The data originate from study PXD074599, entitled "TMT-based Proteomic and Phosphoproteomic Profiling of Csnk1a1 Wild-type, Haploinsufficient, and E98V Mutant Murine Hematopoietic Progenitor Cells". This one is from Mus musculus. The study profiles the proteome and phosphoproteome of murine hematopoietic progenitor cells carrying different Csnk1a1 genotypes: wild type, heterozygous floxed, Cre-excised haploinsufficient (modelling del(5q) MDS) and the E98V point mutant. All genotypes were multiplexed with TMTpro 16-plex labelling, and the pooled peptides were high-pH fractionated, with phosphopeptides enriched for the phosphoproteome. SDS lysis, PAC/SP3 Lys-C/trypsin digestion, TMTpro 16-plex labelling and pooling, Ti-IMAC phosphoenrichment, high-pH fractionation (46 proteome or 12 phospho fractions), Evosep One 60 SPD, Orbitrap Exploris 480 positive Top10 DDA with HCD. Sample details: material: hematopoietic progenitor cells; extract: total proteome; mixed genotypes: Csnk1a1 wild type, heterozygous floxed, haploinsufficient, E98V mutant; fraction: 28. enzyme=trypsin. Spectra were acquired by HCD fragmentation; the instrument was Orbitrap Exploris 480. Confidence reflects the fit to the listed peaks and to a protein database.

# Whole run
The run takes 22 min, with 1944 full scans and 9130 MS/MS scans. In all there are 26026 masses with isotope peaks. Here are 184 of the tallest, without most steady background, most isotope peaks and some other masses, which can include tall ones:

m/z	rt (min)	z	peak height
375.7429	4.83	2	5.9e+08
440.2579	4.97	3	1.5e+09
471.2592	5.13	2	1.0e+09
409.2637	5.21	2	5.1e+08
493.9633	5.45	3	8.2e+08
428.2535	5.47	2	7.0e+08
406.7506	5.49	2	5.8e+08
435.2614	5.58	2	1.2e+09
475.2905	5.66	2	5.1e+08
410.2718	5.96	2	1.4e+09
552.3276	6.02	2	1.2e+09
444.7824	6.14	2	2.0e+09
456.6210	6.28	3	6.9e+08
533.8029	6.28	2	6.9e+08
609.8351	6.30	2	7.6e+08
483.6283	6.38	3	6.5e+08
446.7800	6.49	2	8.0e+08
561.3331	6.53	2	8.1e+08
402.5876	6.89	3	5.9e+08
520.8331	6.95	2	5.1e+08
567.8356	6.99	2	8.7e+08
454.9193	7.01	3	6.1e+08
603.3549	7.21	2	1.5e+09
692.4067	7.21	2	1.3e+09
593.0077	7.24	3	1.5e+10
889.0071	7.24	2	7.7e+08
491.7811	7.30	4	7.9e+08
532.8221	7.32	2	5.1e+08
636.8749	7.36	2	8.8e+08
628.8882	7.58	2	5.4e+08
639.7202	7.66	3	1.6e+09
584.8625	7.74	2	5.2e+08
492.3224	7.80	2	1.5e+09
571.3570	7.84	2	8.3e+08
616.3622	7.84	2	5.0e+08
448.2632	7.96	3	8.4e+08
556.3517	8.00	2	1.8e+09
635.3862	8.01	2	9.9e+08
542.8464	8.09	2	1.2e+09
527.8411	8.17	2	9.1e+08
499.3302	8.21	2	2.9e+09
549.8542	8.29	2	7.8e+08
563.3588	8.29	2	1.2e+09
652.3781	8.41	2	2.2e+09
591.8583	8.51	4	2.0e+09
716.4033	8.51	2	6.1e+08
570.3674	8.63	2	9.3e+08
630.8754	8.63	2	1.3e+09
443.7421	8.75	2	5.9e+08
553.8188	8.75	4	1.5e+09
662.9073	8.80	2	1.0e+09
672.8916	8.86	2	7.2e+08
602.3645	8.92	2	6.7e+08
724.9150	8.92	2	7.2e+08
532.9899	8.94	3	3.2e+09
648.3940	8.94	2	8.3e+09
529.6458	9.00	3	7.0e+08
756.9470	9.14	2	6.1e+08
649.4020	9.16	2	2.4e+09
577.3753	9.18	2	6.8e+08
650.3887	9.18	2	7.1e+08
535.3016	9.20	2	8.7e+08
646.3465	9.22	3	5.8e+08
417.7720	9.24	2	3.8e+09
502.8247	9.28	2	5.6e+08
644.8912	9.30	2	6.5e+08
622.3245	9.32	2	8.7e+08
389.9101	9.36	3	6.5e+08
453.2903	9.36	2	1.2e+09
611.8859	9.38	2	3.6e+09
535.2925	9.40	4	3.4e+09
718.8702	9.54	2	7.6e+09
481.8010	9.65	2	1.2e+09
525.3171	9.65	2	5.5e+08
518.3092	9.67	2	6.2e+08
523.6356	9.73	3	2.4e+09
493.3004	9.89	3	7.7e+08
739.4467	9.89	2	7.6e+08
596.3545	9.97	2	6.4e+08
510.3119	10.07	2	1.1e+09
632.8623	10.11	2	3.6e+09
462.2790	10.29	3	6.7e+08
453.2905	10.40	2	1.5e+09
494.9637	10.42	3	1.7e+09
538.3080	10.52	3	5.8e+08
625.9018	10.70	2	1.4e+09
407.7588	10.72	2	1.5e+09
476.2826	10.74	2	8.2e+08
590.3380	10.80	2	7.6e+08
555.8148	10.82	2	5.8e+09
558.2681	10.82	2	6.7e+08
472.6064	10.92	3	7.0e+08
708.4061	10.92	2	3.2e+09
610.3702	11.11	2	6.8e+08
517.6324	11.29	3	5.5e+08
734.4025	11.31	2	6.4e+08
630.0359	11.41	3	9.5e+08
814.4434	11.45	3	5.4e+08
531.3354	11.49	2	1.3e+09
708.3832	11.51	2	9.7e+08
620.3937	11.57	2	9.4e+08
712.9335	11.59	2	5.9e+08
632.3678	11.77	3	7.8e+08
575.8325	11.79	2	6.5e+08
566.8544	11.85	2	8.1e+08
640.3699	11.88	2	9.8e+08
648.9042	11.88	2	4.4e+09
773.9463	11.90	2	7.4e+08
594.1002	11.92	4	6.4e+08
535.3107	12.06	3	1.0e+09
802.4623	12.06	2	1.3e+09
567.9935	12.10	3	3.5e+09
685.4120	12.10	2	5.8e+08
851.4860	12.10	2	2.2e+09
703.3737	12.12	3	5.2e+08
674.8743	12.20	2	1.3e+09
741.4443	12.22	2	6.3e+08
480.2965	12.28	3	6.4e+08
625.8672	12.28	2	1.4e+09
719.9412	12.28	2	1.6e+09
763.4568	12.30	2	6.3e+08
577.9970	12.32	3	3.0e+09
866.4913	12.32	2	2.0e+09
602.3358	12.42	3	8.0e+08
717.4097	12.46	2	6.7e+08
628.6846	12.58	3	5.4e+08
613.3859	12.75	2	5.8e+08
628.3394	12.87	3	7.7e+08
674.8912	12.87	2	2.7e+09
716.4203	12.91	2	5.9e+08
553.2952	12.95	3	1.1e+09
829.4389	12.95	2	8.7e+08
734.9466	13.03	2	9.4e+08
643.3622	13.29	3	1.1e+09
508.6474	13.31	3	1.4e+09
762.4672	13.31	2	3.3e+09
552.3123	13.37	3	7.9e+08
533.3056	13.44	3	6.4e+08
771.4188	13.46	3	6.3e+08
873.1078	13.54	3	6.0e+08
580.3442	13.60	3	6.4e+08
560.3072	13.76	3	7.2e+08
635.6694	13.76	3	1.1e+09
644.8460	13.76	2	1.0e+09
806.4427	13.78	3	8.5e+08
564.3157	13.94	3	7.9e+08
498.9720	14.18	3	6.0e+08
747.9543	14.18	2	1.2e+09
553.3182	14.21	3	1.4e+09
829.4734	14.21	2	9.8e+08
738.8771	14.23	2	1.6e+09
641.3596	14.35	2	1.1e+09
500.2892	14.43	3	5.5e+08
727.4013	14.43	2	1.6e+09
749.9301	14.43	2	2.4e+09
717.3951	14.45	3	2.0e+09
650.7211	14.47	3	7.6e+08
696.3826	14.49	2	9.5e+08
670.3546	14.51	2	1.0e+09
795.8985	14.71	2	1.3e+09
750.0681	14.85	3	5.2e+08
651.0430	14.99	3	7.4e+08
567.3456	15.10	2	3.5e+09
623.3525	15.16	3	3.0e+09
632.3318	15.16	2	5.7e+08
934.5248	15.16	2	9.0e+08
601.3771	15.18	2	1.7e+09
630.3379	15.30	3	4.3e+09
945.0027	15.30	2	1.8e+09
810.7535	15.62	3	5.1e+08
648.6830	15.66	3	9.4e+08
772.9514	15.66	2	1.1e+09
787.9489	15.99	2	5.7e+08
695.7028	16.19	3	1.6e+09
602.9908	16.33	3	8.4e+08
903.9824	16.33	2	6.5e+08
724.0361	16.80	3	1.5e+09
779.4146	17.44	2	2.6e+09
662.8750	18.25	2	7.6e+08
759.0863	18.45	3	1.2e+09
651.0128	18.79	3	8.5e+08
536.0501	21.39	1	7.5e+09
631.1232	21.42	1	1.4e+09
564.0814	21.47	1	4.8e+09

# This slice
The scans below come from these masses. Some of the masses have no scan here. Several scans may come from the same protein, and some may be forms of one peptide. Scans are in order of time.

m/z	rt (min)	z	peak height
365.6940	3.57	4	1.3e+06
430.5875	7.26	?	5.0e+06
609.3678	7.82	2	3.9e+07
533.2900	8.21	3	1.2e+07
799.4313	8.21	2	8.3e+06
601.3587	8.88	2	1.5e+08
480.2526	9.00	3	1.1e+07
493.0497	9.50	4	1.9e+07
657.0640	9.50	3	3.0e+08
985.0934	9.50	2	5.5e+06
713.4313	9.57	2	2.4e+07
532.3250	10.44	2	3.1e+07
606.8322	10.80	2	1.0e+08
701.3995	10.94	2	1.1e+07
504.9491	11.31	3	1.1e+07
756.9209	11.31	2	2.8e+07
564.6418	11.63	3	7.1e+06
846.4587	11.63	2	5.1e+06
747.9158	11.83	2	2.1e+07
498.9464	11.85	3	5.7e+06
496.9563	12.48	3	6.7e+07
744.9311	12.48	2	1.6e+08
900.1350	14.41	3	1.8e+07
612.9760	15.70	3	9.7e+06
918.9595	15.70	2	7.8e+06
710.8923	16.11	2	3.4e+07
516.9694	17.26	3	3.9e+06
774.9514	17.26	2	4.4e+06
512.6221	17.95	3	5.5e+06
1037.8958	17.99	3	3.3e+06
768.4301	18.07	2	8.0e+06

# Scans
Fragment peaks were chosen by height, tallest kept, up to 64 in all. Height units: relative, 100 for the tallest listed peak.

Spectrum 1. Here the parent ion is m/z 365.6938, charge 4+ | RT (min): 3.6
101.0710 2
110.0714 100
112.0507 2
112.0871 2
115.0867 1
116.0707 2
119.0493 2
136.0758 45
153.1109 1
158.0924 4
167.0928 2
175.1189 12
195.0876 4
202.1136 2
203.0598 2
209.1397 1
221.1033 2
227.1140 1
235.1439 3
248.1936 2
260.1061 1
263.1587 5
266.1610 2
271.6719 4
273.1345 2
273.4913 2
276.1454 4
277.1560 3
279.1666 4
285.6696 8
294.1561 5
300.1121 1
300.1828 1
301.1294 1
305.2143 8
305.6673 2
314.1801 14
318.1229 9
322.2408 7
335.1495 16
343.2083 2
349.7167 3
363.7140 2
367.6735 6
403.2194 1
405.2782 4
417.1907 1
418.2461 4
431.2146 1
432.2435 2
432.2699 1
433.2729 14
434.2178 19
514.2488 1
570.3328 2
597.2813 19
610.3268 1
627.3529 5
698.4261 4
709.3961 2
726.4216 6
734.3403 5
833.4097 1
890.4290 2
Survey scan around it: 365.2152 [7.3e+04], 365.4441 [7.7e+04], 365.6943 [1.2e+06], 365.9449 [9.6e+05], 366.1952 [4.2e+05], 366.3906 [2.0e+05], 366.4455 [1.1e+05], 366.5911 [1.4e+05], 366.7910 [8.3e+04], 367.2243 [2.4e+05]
Annotation:
- y1, 175.12
- y2, 335.15
- y3, 434.22
- y4, 597.28
- y5, 734.34
- y5^2, 367.67
- y6, 833.41
- y7, 890.43
- y8^2, 514.25
- b1, 433.27
- b2, 570.33
- b2^2, 285.67
- b3, 627.35
- b3^2, 314.18
- b4, 726.42
- b4^2, 363.71
- b5^2, 432.24
- y1-NH3, 158.09
- y2-NH3, 318.12
- y3-NH3, 417.19
- b2-NH3^2, 277.16
- b3-NH3, 610.33
- b3-NH3^2, 305.67
- b4-NH3, 709.40
- a1, 405.28
- a4, 698.43
- internal HG-CO, 167.09
- internal HG, 195.09
- internal VC(+57.02), 260.11
- internal HY-CO, 273.13
- internal HGV, 294.16
- internal HY, 301.13
- internal HGVH, 431.21
- immonium Q, 101.07
- immonium H, 110.07
- immonium R-NH3, 112.09
- immonium Y, 136.08
- whole tag, 305.21
Potential peptides: {"(+304.21)-QHGVHYVC(+57.02)R": 0.99}

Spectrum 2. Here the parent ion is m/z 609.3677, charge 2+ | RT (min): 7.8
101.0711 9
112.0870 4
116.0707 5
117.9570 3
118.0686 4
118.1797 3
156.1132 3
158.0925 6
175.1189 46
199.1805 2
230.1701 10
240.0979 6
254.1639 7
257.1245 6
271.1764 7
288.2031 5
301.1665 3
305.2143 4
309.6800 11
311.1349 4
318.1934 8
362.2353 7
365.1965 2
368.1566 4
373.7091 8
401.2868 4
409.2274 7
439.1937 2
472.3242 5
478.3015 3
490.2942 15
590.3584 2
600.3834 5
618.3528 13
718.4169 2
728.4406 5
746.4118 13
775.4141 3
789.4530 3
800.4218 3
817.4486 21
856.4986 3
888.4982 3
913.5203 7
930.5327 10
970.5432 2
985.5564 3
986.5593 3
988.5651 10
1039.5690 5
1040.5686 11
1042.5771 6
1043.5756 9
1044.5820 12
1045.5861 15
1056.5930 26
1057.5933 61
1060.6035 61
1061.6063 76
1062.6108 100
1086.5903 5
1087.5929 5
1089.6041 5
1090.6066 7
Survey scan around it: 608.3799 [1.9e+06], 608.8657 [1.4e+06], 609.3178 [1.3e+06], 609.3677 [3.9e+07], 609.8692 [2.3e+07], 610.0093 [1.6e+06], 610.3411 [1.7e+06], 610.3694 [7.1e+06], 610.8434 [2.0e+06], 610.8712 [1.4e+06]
Annotation:
- y1, 175.12
- y2, 288.20
- y3, 401.29
- y4, 472.32
- y5, 600.38
- y6, 728.44
- y7, 856.50
- b1, 362.24
- b2, 490.29
- b3, 618.35
- b4, 746.41
- b5, 817.45
- b6, 930.53
- y1-NH3, 158.09
- y2-NH3, 271.18
- b5-NH3, 800.42
- a3, 590.36
- a4, 718.42
- a5, 789.45
- immonium Q, 101.07
- immonium R-NH3, 112.09
- whole tag, 305.21
Potential peptides: {"(+304.21)-GQQQALLR": 0.99}

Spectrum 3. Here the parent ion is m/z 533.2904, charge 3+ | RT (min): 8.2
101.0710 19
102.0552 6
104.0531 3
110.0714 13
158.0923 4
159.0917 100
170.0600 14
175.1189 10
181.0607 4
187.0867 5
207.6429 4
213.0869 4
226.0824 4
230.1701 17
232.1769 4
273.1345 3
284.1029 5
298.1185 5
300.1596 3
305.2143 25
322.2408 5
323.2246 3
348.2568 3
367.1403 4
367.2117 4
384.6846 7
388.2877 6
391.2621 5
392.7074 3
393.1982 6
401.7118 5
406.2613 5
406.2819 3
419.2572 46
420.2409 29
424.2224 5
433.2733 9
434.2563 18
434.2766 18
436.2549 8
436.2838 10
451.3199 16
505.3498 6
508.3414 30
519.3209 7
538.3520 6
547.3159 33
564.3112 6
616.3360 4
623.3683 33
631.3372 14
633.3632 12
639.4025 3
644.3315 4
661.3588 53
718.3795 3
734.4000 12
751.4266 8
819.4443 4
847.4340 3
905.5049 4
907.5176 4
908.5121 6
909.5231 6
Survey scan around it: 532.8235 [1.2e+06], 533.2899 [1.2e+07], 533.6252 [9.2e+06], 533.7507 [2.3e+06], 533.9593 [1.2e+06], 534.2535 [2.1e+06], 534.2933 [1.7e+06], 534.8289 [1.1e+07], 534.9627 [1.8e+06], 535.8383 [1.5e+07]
Annotation:
- y1, 451.32
- y2, 508.34
- y3, 623.37
- y4, 751.43
- b1, 419.26
- b2, 547.32
- b3, 661.36
- b4, 847.43
- y4-NH3, 734.40
- y4-H2O^2, 367.21
- b3-NH3, 644.33
- a1, 391.26
- a2, 519.32
- a3, 633.36
- a4, 819.44
- immonium Q, 101.07
- immonium W, 159.09
- whole tag, 305.21
Potential peptides: {"(+304.21)-NQNWQDGK(+304.21)": 0.99}

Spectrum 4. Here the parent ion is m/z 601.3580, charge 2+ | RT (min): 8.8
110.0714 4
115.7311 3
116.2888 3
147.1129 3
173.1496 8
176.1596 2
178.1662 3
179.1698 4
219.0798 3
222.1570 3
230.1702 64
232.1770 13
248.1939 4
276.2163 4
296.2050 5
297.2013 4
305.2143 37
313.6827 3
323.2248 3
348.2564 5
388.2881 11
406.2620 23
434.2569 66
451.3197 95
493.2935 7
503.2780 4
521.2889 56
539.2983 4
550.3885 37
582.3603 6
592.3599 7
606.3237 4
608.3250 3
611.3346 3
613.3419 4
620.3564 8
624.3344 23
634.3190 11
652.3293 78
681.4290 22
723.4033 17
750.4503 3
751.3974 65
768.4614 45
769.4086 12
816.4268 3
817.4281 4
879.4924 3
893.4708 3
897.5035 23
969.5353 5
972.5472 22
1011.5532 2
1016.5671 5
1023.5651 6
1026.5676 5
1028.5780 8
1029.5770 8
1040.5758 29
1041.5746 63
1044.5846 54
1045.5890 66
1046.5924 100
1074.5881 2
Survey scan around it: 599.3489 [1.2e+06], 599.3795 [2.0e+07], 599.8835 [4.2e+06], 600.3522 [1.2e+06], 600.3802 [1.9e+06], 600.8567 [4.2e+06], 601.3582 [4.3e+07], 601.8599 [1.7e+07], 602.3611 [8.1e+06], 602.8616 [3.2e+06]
Annotation: no ion series assigned
Potential peptides: not identified

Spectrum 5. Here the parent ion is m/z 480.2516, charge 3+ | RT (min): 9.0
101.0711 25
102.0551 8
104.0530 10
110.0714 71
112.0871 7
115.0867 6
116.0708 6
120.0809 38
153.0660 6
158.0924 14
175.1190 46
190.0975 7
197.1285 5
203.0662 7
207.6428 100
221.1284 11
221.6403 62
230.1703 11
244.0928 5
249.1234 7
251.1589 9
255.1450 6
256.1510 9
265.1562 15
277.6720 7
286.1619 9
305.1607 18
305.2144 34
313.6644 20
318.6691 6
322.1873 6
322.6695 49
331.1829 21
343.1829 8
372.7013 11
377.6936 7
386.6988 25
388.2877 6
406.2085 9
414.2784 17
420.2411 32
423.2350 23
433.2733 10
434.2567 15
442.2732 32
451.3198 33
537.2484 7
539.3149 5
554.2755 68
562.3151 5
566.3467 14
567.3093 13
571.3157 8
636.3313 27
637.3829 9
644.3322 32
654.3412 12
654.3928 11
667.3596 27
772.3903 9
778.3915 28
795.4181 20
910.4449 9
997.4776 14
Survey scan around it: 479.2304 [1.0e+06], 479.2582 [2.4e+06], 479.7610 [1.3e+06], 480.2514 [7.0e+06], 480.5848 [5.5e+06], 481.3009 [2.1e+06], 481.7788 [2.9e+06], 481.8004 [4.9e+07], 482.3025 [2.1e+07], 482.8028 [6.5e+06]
Annotation:
- y1, 175.12
- y2, 322.19
- y3, 423.24
- y4, 554.28
- y5, 667.36
- y6, 795.42
- y7, 910.44
- y8, 997.48
- b1, 442.27
- b1^2, 221.64
- b2^2, 265.16
- b3, 644.33
- b3^2, 322.67
- b4, 772.39
- b4^2, 386.70
- y1-NH3, 158.09
- y2-NH3, 305.16
- y3-NH3, 406.21
- y4-NH3, 537.25
- y6-NH3, 778.39
- b2-H2O^2, 256.15
- b3-H2O^2, 313.66
- b4-H2O^2, 377.69
- a1, 414.28
- internal SD, 203.07
- internal TF-CO, 221.13
- internal DQ, 244.09
- internal TF, 249.12
- immonium Q, 101.07
- immonium M, 104.05
- immonium H, 110.07
- immonium R-NH3, 112.09
- immonium F, 120.08
- whole tag, 305.21
Potential peptides: {"(+304.21)-HSDQIMTFR": 0.99}

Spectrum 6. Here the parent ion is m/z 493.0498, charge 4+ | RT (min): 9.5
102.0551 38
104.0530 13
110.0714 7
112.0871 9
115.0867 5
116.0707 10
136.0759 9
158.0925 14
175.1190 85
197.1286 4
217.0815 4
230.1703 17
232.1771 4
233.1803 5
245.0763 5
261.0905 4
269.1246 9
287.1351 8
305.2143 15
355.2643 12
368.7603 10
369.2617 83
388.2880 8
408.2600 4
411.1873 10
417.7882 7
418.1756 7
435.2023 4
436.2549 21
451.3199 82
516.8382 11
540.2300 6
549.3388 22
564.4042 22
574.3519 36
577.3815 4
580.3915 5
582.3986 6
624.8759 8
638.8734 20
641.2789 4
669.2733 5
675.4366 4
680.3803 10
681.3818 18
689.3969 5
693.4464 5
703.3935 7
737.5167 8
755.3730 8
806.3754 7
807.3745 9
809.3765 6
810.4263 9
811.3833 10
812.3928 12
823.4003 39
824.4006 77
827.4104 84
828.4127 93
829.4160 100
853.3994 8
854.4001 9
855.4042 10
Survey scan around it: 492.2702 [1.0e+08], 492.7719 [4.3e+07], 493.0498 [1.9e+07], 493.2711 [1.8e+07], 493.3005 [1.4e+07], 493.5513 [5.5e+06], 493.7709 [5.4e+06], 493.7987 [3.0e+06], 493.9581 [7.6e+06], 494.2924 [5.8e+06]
Annotation:
- y1, 451.32
- y2, 564.40
- y3, 693.45
- b1, 737.52
- b1^2, 369.26
- b2^2, 417.79
- b4^2, 516.84
- b5^2, 574.35
- b6^2, 638.87
- b7^2, 703.39
- y3-H2O, 675.44
- internal PPTD, 411.19
- internal PPTDE, 540.23
- internal PPTDEE, 669.27
- immonium E, 102.06
- whole tag, 305.21
Potential peptides: {"(+304.21)-K(+304.21)PPTDEELK(+304.21)": 0.99}

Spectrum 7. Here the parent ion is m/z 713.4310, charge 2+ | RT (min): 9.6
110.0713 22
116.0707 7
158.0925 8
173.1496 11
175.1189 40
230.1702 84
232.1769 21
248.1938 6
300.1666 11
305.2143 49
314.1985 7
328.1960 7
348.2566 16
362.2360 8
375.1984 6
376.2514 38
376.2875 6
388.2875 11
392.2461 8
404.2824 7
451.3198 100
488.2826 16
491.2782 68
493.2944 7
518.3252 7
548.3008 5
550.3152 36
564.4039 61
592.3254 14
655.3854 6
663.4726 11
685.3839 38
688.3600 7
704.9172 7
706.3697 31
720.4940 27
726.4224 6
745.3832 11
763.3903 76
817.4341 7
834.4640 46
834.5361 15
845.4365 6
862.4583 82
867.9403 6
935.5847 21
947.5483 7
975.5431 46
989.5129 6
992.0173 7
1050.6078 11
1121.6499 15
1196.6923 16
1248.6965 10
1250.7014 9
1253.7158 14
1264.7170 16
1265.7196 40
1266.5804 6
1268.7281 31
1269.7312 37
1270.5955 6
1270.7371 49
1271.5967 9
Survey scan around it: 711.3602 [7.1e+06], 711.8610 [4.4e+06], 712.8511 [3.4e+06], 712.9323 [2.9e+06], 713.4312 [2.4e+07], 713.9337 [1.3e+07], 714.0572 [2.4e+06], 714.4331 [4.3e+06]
Annotation:
- y1, 451.32
- y2, 564.40
- y3, 663.47
- y4, 720.49
- y5, 834.54
- y6, 935.58
- y7, 1050.61
- b1, 376.25
- b2, 491.28
- b3, 592.33
- b4, 706.37
- b5, 763.39
- b6, 862.46
- b7, 975.54
- b4-H2O, 688.36
- b5-H2O, 745.38
- b6-NH3, 845.44
- a1, 348.26
- a6, 834.46
- a7, 947.55
- precursor-NH3^2, 704.92
- whole tag, 305.21
Potential peptides: {"(+304.21)-ADTNGVIK(+304.21)": 0.99}

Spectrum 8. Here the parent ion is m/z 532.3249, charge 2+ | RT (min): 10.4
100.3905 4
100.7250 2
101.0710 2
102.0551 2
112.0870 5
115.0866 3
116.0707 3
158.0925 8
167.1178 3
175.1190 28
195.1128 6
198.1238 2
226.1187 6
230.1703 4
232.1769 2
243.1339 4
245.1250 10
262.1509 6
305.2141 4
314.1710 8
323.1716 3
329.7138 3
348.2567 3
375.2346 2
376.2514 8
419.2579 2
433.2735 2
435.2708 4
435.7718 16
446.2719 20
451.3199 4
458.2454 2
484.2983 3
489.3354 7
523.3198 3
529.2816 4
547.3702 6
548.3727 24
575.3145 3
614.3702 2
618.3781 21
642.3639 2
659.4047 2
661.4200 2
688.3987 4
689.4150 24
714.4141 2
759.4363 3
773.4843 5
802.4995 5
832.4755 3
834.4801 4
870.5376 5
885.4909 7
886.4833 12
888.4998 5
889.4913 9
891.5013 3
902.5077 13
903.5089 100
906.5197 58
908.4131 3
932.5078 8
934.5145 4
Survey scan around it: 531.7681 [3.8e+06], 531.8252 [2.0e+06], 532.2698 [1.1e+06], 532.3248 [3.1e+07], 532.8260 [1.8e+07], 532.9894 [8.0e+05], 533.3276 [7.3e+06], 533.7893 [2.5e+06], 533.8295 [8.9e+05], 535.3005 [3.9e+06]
Annotation:
- y1, 175.12
- y2, 262.15
- y3, 375.23
- y4, 446.27
- y5, 575.31
- y6, 688.40
- b1, 376.25
- b2, 489.34
- b3, 618.38
- b4, 689.42
- b5, 802.50
- y1-NH3, 158.09
- y2-NH3, 245.13
- a1, 348.26
- a4, 661.42
- precursor-H2O^2, 523.32
- internal LEA, 314.17
- immonium E, 102.06
- immonium R-NH3, 112.09
- whole tag, 305.21
Potential peptides: {"(+304.21)-ALEAISR": 0.98}

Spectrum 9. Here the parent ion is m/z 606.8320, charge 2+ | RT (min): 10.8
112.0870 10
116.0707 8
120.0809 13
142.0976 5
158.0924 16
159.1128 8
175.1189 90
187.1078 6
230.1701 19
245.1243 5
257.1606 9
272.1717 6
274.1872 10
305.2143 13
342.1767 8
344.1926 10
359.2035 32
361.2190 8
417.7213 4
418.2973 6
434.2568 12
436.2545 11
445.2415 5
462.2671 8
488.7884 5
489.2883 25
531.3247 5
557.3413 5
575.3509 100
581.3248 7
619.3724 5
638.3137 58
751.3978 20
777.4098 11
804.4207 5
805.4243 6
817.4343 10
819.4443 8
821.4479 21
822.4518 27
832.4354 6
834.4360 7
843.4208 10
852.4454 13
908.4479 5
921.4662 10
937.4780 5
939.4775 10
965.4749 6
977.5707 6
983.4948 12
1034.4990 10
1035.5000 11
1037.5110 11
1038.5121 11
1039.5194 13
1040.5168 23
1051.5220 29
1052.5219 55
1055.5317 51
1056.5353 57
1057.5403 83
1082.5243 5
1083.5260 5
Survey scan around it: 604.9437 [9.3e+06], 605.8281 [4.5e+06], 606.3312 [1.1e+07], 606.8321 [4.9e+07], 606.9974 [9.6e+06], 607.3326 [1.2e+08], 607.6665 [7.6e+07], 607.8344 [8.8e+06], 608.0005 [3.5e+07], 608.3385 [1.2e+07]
Annotation:
- y1, 175.12
- y2, 274.19
- y3, 361.22
- y4, 462.27
- y5, 575.35
- y7, 777.41
- b1, 436.25
- b3, 638.31
- b4, 751.40
- b5, 852.45
- b6, 939.48
- y1-NH3, 158.09
- y2-NH3, 257.16
- y3-NH3, 344.19
- y4-NH3, 445.24
- y5-H2O, 557.34
- b5-H2O, 834.44
- b6-H2O, 921.47
- immonium R-NH3, 112.09
- whole tag, 305.21
Potential peptides: {"(+304.21)-MSDLTSVR": 0.99}

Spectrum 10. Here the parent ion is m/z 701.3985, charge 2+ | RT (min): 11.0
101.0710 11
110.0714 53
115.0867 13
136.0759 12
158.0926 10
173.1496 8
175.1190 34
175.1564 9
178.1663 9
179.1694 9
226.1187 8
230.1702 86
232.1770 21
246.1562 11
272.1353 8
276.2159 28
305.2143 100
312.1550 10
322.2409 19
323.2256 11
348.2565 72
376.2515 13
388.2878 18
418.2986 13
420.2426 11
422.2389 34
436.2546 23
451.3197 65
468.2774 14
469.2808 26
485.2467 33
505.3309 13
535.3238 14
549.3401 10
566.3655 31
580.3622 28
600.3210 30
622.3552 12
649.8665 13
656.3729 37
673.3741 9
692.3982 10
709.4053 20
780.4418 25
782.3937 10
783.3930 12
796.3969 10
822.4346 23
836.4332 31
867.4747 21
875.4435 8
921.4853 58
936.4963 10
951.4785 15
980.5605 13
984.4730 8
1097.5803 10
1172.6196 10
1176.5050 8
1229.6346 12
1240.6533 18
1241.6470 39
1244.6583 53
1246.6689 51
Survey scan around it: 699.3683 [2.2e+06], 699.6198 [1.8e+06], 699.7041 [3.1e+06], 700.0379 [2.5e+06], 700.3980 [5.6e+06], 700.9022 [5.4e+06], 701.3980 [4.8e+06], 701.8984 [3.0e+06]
Annotation: no ion series assigned
Potential peptides: not identified

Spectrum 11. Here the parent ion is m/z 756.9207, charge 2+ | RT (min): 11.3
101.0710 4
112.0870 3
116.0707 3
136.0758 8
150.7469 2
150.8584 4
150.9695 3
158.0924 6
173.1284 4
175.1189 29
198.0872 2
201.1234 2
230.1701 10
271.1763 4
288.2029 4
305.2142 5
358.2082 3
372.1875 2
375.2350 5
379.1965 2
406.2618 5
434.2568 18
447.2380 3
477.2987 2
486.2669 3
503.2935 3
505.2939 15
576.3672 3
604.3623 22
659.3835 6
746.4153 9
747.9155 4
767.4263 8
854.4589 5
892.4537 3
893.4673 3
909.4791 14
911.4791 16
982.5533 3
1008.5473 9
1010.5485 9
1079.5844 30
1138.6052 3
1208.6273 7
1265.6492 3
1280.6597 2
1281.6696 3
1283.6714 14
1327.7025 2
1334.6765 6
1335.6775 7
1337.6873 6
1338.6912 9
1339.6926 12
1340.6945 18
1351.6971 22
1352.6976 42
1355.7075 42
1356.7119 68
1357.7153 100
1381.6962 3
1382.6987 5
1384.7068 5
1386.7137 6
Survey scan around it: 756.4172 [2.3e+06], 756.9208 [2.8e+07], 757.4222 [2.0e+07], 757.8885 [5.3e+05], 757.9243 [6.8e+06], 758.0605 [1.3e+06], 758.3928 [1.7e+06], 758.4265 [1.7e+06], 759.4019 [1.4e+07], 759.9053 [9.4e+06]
Annotation:
- y1, 175.12
- y2, 288.20
- y3, 375.24
- y4, 503.29
- y6, 659.38
- y7, 746.42
- y8, 909.48
- y9, 1008.55
- y10, 1079.58
- b1, 434.26
- b2, 505.29
- b3, 604.36
- b4, 767.43
- b5, 854.46
- b6, 911.48
- b7, 1010.55
- b8, 1138.61
- y1-NH3, 158.09
- y2-NH3, 271.18
- y3-NH3, 358.21
- y4-NH3, 486.27
- y8-NH3, 892.45
- b6-H2O, 893.47
- a1, 406.26
- a2, 477.30
- a3, 576.37
- a7, 982.55
- precursor-H2O^2, 747.92
- internal SGVQ, 372.19
- immonium Q, 101.07
- immonium R-NH3, 112.09
- immonium Y, 136.08
- whole tag, 305.21
Potential peptides: {"(+304.21)-EAVYSGVQSLR": 0.99}

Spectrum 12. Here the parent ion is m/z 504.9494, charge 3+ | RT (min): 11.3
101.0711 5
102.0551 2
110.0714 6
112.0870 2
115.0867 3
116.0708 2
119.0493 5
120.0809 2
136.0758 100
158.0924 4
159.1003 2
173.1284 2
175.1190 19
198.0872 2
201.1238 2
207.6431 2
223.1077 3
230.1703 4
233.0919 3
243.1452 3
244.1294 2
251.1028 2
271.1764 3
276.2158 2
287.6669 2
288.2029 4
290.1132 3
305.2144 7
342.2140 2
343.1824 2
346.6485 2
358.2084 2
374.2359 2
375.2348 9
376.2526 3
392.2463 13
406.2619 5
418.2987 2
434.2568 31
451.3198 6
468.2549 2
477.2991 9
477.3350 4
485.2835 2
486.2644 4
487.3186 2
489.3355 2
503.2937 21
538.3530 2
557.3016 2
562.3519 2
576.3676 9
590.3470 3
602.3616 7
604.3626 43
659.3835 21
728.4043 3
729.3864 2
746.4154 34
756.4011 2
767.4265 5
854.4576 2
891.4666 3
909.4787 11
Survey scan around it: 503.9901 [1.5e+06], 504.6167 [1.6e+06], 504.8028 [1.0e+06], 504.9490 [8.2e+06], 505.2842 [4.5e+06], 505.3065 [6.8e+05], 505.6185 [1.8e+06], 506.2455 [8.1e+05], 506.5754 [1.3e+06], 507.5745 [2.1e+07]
The same neutral mass as scan 11, at another charge and at about the same time. The peaks in common include scan 11's b5, y1, y2, y3, y4, y6, y7 and y8.
Annotation:
- y1, 175.12
- y2, 288.20
- y3, 375.23
- y4, 503.29
- y5, 602.36
- y6, 659.38
- y7, 746.42
- y8, 909.48
- b1, 434.26
- b3, 604.36
- b4, 767.43
- b5, 854.46
- y1-NH3, 158.09
- y2-NH3, 271.18
- y3-NH3, 358.21
- y4-H2O, 485.28
- y4-NH3, 486.26
- y4-H2O^2, 243.15
- y7-H2O, 728.40
- y7-NH3, 729.39
- y8-H2O, 891.47
- a1, 406.26
- a2, 477.30
- a3, 576.37
- internal SL-CO, 173.13
- internal SL, 201.12
- internal YS-CO, 223.11
- internal YS-H2O, 233.09
- internal SGV, 244.13
- internal YS, 251.10
- immonium Q, 101.07
- immonium E, 102.06
- immonium R-NH3, 112.09
- immonium Y, 136.08
- whole tag, 305.21
Potential peptides: {"(+304.21)-EAVYSGVQSLR": 0.99}

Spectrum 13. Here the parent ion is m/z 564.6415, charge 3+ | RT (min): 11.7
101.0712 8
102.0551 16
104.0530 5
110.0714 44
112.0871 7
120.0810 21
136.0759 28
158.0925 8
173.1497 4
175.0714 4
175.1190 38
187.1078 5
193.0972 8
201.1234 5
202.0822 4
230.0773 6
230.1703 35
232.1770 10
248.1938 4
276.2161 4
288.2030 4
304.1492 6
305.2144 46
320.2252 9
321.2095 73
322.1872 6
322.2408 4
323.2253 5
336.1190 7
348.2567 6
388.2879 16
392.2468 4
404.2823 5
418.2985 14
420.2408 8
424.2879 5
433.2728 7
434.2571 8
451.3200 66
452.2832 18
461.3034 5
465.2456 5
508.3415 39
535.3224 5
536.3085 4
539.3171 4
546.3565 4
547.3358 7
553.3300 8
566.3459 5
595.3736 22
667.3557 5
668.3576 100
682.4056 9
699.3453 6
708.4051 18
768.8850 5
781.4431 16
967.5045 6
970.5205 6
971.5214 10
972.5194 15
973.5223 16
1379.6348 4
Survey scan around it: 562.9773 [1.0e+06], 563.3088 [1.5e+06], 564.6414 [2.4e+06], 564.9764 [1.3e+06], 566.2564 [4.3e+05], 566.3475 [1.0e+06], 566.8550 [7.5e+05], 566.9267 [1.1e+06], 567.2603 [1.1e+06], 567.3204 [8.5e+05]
Annotation:
- y1, 451.32
- y2, 508.34
- y3, 595.37
- y4, 682.41
- b1, 452.28
- b2, 553.33
- b3, 668.36
- b4, 781.44
- b2-H2O, 535.32
- a1, 424.29
- immonium F, 120.08
- whole tag, 305.21
Potential peptides: {"(+304.21)-FTDINDSSGK(+304.21)": 0.99}

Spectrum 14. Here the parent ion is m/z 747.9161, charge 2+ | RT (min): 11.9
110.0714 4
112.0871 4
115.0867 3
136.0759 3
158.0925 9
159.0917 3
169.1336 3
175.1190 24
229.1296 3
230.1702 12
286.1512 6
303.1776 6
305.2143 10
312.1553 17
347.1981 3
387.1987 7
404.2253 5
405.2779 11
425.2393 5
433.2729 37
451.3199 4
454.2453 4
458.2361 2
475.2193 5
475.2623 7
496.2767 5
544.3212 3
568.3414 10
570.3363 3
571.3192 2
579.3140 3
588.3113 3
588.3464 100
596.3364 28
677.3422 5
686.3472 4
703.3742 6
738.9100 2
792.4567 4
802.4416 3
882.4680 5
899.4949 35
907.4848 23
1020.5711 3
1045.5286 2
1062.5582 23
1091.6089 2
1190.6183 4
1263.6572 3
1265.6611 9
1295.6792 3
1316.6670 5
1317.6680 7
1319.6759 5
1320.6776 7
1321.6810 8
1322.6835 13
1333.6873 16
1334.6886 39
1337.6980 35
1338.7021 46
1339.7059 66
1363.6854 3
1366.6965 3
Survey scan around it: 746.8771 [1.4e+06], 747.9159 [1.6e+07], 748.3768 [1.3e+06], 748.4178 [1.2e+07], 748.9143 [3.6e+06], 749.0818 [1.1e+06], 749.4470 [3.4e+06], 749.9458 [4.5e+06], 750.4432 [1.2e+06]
Annotation:
- y1, 175.12
- y3, 303.18
- y4, 404.23
- y5, 475.26
- y6, 588.35
- y7, 703.37
- y8, 802.44
- y9, 899.49
- y10, 1062.56
- b1, 433.27
- b2, 596.34
- b4, 792.46
- b5, 907.48
- b6, 1020.57
- b7, 1091.61
- y1-NH3, 158.09
- y2-NH3, 229.13
- y3-NH3, 286.15
- y4-NH3, 387.20
- y5-NH3, 458.24
- y6-H2O, 570.34
- y6-NH3, 571.32
- y7-NH3, 686.35
- y9-NH3, 882.47
- y10-NH3, 1045.53
- b2-NH3, 579.31
- a1, 405.28
- a2, 568.34
- precursor-H2O^2, 738.91
- internal PVD, 312.16
- internal PVDL, 425.24
- internal YPVD, 475.22
- internal PVDLA, 496.28
- immonium R-NH3, 112.09
- immonium Y, 136.08
- whole tag, 305.21
Potential peptides: {"(+304.21)-QYPVDLATGAR": 0.99}

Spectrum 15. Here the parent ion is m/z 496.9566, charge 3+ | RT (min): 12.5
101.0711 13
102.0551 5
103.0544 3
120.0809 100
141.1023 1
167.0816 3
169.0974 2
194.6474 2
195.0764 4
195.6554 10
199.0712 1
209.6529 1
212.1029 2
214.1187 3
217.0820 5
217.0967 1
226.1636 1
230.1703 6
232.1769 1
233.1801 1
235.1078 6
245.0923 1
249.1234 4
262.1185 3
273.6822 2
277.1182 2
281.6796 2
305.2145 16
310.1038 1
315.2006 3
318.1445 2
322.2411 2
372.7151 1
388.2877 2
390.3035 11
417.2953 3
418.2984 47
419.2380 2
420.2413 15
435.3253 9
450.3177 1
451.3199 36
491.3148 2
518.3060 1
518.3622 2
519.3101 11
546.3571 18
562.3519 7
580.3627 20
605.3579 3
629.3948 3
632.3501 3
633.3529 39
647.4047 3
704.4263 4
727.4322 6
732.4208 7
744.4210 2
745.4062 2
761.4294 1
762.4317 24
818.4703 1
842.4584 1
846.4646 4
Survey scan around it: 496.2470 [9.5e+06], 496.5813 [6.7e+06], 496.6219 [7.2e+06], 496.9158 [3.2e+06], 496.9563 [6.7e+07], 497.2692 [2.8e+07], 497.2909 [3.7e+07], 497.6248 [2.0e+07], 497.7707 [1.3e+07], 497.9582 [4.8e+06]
Annotation:
- y1, 451.32
- y1^2, 226.16
- y2, 580.36
- y3, 727.43
- y4, 842.46
- b1, 418.30
- b2, 546.36
- b3, 647.40
- b4, 762.43
- y2-H2O, 562.35
- y2-H2O^2, 281.68
- b3-H2O, 629.39
- b4-H2O, 744.42
- b4-NH3, 745.41
- a1, 390.30
- a2, 518.36
- internal TD-H2O, 199.07
- internal TD, 217.08
- internal FE-CO, 249.12
- internal FE, 277.12
- immonium Q, 101.07
- immonium E, 102.06
- immonium F, 120.08
- whole tag, 305.21
Potential peptides: {"(+304.21)-IQTDFEK(+304.21)": 0.99}

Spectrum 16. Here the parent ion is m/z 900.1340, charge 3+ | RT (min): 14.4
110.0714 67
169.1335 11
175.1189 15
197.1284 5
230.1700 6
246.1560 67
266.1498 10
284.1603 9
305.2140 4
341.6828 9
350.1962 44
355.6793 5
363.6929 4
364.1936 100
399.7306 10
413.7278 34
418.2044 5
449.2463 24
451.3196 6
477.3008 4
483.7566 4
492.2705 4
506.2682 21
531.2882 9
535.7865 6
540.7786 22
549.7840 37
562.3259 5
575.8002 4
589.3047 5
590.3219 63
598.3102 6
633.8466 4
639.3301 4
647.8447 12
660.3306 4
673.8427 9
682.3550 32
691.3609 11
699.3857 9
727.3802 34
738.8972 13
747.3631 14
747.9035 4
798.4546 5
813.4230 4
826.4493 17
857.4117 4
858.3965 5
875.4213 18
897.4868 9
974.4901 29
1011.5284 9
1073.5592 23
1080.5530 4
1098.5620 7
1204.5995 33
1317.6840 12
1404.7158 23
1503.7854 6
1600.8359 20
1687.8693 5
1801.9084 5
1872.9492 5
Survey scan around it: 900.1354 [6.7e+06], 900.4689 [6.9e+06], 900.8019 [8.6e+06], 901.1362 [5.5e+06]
Annotation:
- y1, 175.12
- y2, 246.16
- y4, 418.20
- y5, 531.29
- y5^2, 266.15
- y6, 660.33
- y7, 747.36
- y8, 875.42
- y9, 974.49
- y10, 1073.56
- y11, 1204.60
- y12, 1317.68
- y13, 1404.72
- y14, 1503.79
- y15, 1600.84
- y16, 1687.87
- y17, 1801.91
- y18, 1872.95
- b3, 590.32
- b4, 727.38
- b4^2, 364.19
- b5, 826.45
- b5^2, 413.73
- b6, 897.49
- b6^2, 449.25
- b7, 1011.53
- b7^2, 506.27
- b8, 1098.56
- b8^2, 549.78
- b9^2, 598.31
- b10^2, 647.84
- b11^2, 691.36
- b12^2, 747.90
- b13^2, 813.42
- y8-H2O, 857.41
- y8-NH3, 858.40
- b4-NH3^2, 355.68
- b8-H2O, 1080.55
- b8-H2O^2, 540.78
- b9-H2O^2, 589.30
- b10-NH3^2, 639.33
- b11-H2O^2, 682.36
- b12-H2O^2, 738.90
- a3, 562.33
- a4, 699.39
- a5, 798.45
- internal PV-CO, 169.13
- internal PV, 197.13
- internal SPV, 284.16
- immonium H, 110.07
- whole tag, 305.21
Potential peptides: {"(+304.21)-NGNHVANSPVSIMVVQSEIGDAR": 0.99}

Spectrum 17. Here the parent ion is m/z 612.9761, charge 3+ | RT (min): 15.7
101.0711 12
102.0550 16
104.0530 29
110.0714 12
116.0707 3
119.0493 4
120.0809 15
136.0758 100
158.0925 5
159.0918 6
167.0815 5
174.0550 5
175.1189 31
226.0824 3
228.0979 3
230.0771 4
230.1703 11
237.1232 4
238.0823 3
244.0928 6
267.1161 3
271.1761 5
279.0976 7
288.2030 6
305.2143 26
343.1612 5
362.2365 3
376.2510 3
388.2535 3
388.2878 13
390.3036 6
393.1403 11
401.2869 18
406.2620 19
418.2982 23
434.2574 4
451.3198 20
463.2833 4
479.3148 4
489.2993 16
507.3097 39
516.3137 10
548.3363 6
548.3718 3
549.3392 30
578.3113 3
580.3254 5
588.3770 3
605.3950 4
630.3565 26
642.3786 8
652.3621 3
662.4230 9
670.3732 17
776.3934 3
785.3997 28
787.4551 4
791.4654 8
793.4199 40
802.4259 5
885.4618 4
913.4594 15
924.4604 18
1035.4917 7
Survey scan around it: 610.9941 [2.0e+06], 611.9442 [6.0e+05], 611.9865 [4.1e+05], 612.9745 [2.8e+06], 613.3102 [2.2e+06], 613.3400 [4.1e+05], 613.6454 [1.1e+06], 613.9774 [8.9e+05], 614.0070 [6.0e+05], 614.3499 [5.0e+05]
Annotation:
- y1, 175.12
- y2, 288.20
- y3, 401.29
- y4, 516.31
- y5, 630.36
- y6, 793.42
- y7, 924.46
- b1, 406.26
- b2, 507.31
- b3, 670.37
- b4, 785.40
- b5, 913.46
- y1-NH3, 158.09
- y2-NH3, 271.18
- y6-NH3, 776.39
- y8-NH3, 1035.49
- b2-H2O, 489.30
- b3-H2O, 652.36
- a2, 479.31
- a3, 642.38
- a5, 885.46
- internal ND, 230.08
- internal DQ, 244.09
- internal YD, 279.10
- internal NDL, 343.16
- internal YND, 393.14
- immonium Q, 101.07
- immonium M, 104.05
- immonium Y, 136.08
- whole tag, 305.21
Potential peptides: {"(+304.21)-TTYDQMYNDLLR": 0.99}

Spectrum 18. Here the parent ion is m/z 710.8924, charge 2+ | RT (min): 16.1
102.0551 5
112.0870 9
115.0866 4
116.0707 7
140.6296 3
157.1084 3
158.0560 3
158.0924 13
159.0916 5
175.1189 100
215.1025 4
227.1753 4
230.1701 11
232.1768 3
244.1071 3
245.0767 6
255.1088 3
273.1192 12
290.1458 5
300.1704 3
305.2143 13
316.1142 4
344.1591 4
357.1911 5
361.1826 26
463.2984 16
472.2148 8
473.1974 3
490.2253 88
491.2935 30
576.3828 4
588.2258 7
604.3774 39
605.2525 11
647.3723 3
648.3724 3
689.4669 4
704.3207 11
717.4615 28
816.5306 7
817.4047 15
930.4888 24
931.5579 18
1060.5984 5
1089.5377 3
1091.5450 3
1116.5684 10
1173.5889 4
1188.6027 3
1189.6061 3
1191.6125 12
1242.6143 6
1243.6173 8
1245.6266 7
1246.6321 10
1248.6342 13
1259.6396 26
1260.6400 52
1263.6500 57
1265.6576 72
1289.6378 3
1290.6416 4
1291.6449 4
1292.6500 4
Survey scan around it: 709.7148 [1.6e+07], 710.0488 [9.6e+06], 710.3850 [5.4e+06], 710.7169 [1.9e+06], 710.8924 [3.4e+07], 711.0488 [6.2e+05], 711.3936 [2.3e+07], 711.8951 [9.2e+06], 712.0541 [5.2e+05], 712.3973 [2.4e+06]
Annotation:
- y1, 175.12
- y2, 290.15
- y3, 361.18
- y4, 490.23
- y5, 605.25
- y6, 704.32
- y7, 817.40
- y8, 930.49
- b1, 491.29
- b2, 604.38
- b3, 717.46
- b4, 816.53
- b5, 931.56
- b6, 1060.60
- y1-H2O, 157.11
- y1-NH3, 158.09
- y2-NH3, 273.12
- y3-NH3, 344.16
- y4-H2O, 472.21
- y4-NH3, 473.20
- y5-NH3, 588.23
- a1, 463.30
- a2, 576.38
- a3, 689.47
- internal VD, 215.10
- internal LI, 227.18
- internal DE, 245.08
- internal DEA, 316.11
- immonium E, 102.06
- immonium R-NH3, 112.09
- immonium W, 159.09
- whole tag, 305.21
Potential peptides: {"(+304.21)-WLIVDEADR": 0.99}

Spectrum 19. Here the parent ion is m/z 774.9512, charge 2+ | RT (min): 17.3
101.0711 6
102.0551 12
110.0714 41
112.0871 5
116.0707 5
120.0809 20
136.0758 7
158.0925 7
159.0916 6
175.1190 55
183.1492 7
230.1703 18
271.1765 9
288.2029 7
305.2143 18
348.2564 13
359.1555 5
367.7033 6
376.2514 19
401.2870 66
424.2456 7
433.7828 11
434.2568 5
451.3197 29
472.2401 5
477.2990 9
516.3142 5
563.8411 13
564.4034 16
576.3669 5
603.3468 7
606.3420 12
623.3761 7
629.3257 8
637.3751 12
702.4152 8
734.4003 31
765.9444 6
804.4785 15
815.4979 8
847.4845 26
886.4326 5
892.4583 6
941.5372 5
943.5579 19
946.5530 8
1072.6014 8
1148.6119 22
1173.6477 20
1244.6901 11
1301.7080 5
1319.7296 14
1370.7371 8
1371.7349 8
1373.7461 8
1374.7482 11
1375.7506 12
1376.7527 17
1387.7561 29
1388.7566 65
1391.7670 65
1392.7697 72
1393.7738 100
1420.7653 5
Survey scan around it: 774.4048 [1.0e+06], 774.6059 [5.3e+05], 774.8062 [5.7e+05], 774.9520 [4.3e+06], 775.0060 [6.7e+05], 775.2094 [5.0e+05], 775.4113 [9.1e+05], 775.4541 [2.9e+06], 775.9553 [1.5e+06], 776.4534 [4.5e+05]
Annotation:
- y1, 175.12
- y2, 288.20
- y3, 401.29
- y4, 516.31
- y5, 603.35
- y6, 702.42
- y7, 815.50
- y8, 943.56
- y9, 1072.60
- y10, 1173.65
- b1, 376.25
- b2, 477.30
- b3, 606.34
- b4, 734.40
- b5, 847.48
- b6, 946.55
- b8, 1148.61
- y1-NH3, 158.09
- y2-NH3, 271.18
- a1, 348.26
- precursor-H2O^2, 765.94
- internal TEQ, 359.16
- internal TEQL, 472.24
- immonium Q, 101.07
- immonium E, 102.06
- immonium R-NH3, 112.09
- whole tag, 305.21
Potential peptides: {"(+304.21)-ATEQLVSDILR": 0.99}

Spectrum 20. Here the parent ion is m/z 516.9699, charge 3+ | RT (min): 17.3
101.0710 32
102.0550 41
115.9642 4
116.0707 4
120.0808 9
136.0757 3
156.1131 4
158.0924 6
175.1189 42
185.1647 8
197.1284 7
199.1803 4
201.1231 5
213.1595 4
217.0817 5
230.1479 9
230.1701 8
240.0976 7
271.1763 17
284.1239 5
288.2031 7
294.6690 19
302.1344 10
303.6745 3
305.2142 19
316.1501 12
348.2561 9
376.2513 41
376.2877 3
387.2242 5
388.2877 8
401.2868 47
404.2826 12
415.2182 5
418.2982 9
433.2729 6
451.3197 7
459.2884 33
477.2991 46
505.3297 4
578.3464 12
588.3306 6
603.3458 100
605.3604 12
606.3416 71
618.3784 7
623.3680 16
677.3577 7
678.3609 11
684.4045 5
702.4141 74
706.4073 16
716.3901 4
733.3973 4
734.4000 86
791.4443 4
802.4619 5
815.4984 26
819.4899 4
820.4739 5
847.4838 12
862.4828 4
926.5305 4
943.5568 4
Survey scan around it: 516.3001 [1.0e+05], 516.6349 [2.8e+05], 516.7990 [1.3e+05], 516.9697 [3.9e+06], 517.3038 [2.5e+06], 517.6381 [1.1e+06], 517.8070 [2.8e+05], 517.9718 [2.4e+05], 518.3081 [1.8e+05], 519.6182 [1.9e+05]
Same neutral mass as scan 19, in a different charge state and at about the same time. The peaks in common include that scan's b5, y1, y2, y3, y5, y6, y7 and y8.
Annotation:
- y1, 175.12
- y2, 288.20
- y3, 401.29
- y5, 603.35
- y6, 702.41
- y7, 815.50
- y8, 943.56
- b1, 376.25
- b2, 477.30
- b3, 606.34
- b4, 734.40
- b5, 847.48
- y1-NH3, 158.09
- y2-NH3, 271.18
- y6-H2O, 684.40
- y8-NH3, 926.53
- b2-H2O, 459.29
- b3-H2O, 588.33
- b4-H2O, 716.39
- a1, 348.26
- a3, 578.35
- a4, 706.41
- a5, 819.49
- internal LV-CO, 185.16
- internal LV, 213.16
- internal VSD-H2O, 284.12
- internal VSD, 302.13
- internal SDI, 316.15
- internal LVSD, 415.22
- immonium Q, 101.07
- immonium E, 102.06
- whole tag, 305.21
Potential peptides: {"(+304.21)-ATEQLVSDILR": 0.99}

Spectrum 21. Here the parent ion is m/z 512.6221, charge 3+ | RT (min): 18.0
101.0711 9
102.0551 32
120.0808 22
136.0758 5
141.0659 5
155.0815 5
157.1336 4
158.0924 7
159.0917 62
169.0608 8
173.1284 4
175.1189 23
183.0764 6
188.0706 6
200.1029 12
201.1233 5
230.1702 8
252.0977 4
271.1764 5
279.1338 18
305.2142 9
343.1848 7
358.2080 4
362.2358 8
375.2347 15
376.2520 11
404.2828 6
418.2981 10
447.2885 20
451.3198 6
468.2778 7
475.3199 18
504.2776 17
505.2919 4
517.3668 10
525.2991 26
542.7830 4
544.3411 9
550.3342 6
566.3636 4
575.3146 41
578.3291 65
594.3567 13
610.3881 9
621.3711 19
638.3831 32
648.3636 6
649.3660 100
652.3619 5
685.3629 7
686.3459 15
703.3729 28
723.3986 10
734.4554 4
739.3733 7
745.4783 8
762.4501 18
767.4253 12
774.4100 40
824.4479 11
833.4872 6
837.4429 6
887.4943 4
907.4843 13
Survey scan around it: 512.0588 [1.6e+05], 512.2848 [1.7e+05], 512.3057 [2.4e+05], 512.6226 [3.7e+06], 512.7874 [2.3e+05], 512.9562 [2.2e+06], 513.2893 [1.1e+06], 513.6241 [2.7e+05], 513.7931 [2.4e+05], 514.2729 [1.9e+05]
Annotation:
- y1, 175.12
- y3, 375.23
- y4, 504.28
- y5, 575.31
- y6, 703.37
- y7, 774.41
- y8, 887.49
- b1, 362.24
- b2, 475.32
- b3, 578.33
- b4, 649.37
- b5, 762.45
- b6, 833.49
- y1-NH3, 158.09
- y2-NH3, 271.18
- y3-NH3, 358.21
- y6-H2O, 685.36
- y6-NH3, 686.35
- y6-H2O^2, 343.18
- a3, 550.33
- a4, 621.37
- a5, 734.46
- internal SL-CO, 173.13
- internal AQ, 200.10
- internal SL, 201.12
- immonium Q, 101.07
- immonium E, 102.06
- whole tag, 305.21
Potential peptides: {"(+304.21)-GLCAIAQAESLR": 0.99}

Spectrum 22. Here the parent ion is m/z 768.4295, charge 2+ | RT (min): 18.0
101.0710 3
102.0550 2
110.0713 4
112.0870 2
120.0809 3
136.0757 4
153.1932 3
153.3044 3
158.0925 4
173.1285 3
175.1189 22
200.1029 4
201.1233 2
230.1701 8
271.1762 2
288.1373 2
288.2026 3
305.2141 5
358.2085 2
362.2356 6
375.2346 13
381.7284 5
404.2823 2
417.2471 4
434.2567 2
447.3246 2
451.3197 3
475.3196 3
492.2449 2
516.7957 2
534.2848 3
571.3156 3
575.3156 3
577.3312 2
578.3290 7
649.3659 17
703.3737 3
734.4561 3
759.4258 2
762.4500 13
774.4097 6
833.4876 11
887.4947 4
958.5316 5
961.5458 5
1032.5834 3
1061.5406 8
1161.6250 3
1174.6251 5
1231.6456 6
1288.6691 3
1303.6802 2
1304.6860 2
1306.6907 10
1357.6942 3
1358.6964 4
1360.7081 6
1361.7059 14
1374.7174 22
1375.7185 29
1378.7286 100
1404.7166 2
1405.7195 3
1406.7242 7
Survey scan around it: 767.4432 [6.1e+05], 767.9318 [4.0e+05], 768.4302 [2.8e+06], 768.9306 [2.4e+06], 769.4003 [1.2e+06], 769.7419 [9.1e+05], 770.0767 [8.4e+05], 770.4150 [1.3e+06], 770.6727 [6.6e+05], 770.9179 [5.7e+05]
Same neutral mass as scan 21, at another charge and at about the same time. The peaks in common include scan 21's b5, b6, y1, y3, y5, y6, y7 and y8.
Annotation:
- y1, 175.12
- y2, 288.20
- y3, 375.23
- y5, 575.32
- y6, 703.37
- y7, 774.41
- y8, 887.49
- y9, 958.53
- y10, 1061.54
- y11, 1174.63
- b1, 362.24
- b2, 475.32
- b3, 578.33
- b4, 649.37
- b5, 762.45
- b6, 833.49
- b7, 961.55
- b8, 1032.58
- b9, 1161.63
- y1-NH3, 158.09
- y2-NH3, 271.18
- y3-NH3, 358.21
- a2, 447.32
- a5, 734.46
- precursor-H2O^2, 759.43
- internal LCA, 288.14
- immonium Q, 101.07
- immonium E, 102.06
- immonium R-NH3, 112.09
- whole tag, 305.21
Potential peptides: {"(+304.21)-GLCAIAQAESLR": 0.99}

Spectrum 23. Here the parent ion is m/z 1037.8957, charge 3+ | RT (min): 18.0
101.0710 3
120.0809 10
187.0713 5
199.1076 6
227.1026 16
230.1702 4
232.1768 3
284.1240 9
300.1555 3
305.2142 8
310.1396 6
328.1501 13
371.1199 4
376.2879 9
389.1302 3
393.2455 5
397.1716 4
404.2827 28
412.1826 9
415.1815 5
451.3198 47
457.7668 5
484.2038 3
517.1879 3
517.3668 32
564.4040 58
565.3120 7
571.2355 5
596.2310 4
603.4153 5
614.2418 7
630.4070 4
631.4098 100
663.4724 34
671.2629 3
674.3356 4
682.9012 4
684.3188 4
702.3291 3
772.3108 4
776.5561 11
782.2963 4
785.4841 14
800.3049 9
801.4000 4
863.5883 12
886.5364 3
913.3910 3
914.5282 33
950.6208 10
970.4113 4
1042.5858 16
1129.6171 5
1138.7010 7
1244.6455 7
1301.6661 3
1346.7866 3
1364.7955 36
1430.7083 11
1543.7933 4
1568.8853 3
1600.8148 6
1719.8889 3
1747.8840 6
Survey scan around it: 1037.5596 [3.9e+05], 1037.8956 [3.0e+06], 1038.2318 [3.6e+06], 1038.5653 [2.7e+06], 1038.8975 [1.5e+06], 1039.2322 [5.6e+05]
Annotation:
- y1, 451.32
- y2, 564.40
- y3, 663.47
- y4, 776.56
- y5, 863.59
- y6, 950.62
- y8, 1138.70
- y10, 1364.80
- y10^2, 682.90
- y12, 1568.89
- b1, 404.28
- b2, 517.37
- b3, 631.41
- b5, 785.48
- b6, 914.53
- b7, 1042.59
- b8, 1129.62
- b9, 1244.65
- b10, 1301.67
- b11, 1430.71
- b12, 1543.79
- b13, 1600.81
- b14, 1747.88
- y10-H2O, 1346.79
- a1, 376.29
- a3, 603.42
- a6, 886.54
- a14, 1719.89
- internal GE, 187.07
- internal PE-CO, 199.11
- internal PE, 227.10
- internal PGE, 284.12
- internal GEL, 300.16
- internal PET-H2O, 310.14
- internal PET, 328.15
- internal SDGE, 389.13
- internal PGEQ, 412.18
- internal DGEL, 415.18
- internal PGEQSD, 614.24
- immonium Q, 101.07
- immonium F, 120.08
- whole tag, 305.21
Potential peptides: {"(+304.21)-VINPGEQSDGELGFPETSSSLVLK(+304.21)": 0.99}

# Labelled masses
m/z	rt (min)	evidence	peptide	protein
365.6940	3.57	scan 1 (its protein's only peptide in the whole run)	(+304.21)-QHGVHYVC(+57.02)R	Tapbp (rests on one peptide)
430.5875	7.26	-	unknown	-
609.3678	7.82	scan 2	(+304.21)-GQQQALLR	Ccdc88b
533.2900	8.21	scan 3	(+304.21)-NQNWQDGK(+304.21)	Flnb
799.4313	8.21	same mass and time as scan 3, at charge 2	(+304.21)-NQNWQDGK(+304.21)	Flnb
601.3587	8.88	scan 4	unknown	-
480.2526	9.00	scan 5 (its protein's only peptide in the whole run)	(+304.21)-HSDQIMTFR	Abraxas1 (rests on one peptide)
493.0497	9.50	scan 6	(+304.21)-K(+304.21)PPTDEELK(+304.21)	Dek
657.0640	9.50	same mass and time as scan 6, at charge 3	(+304.21)-K(+304.21)PPTDEELK(+304.21)	Dek
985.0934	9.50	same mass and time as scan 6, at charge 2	(+304.21)-K(+304.21)PPTDEELK(+304.21)	Dek
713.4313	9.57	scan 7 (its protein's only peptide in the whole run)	(+304.21)-ADTNGVIK(+304.21)	Ddx19a (rests on one peptide)
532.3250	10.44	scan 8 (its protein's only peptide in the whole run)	(+304.21)-ALEAISR	Acsf2 (rests on one peptide)
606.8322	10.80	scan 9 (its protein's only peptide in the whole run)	(+304.21)-MSDLTSVR	Nosip (rests on one peptide)
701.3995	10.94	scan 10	unknown	-
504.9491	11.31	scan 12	(+304.21)-EAVYSGVQSLR	Zc3hav1
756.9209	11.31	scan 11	(+304.21)-EAVYSGVQSLR	Zc3hav1
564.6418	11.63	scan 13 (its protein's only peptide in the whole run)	(+304.21)-FTDINDSSGK(+304.21)	Wwox (rests on one peptide)
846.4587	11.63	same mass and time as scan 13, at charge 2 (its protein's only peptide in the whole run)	(+304.21)-FTDINDSSGK(+304.21)	Wwox (rests on one peptide)
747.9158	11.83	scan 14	(+304.21)-QYPVDLATGAR	Ccdc88b
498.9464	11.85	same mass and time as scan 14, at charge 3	(+304.21)-QYPVDLATGAR	Ccdc88b
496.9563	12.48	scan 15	(+304.21)-IQTDFEK(+304.21)	Sf3a3
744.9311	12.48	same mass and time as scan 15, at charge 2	(+304.21)-IQTDFEK(+304.21)	Sf3a3
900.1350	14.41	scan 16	(+304.21)-NGNHVANSPVSIMVVQSEIGDAR	Flnb
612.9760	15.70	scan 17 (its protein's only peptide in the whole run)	(+304.21)-TTYDQMYNDLLR	Ssu72 (rests on one peptide)
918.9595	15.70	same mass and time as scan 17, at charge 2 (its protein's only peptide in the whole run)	(+304.21)-TTYDQMYNDLLR	Ssu72 (rests on one peptide)
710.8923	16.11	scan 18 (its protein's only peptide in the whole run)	(+304.21)-WLIVDEADR	Ddx31 (rests on one peptide)
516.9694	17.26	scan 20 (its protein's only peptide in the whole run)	(+304.21)-ATEQLVSDILR	Yeats2 (rests on one peptide)
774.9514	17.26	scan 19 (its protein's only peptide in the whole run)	(+304.21)-ATEQLVSDILR	Yeats2 (rests on one peptide)
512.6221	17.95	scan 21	(+304.21)-GLCAIAQAESLR	Rps3
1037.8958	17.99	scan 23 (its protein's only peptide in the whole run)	(+304.21)-VINPGEQSDGELGFPETSSSLVLK(+304.21)	Prune2 (rests on one peptide)
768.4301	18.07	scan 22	(+304.21)-GLCAIAQAESLR	Rps3

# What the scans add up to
- Scans 2 and 14: 2 peptides of Coiled-coil domain-containing protein 88B (Ccdc88b, Q4QRL3). These scans cover residues 962-972 and 1074-1081 of its 1481 residues.
- Scans 3 and 16: 2 peptides of Filamin-B (Flnb, Q80X90). These scans cover residues 162-169 and 1981-2003 of its 2602 residues.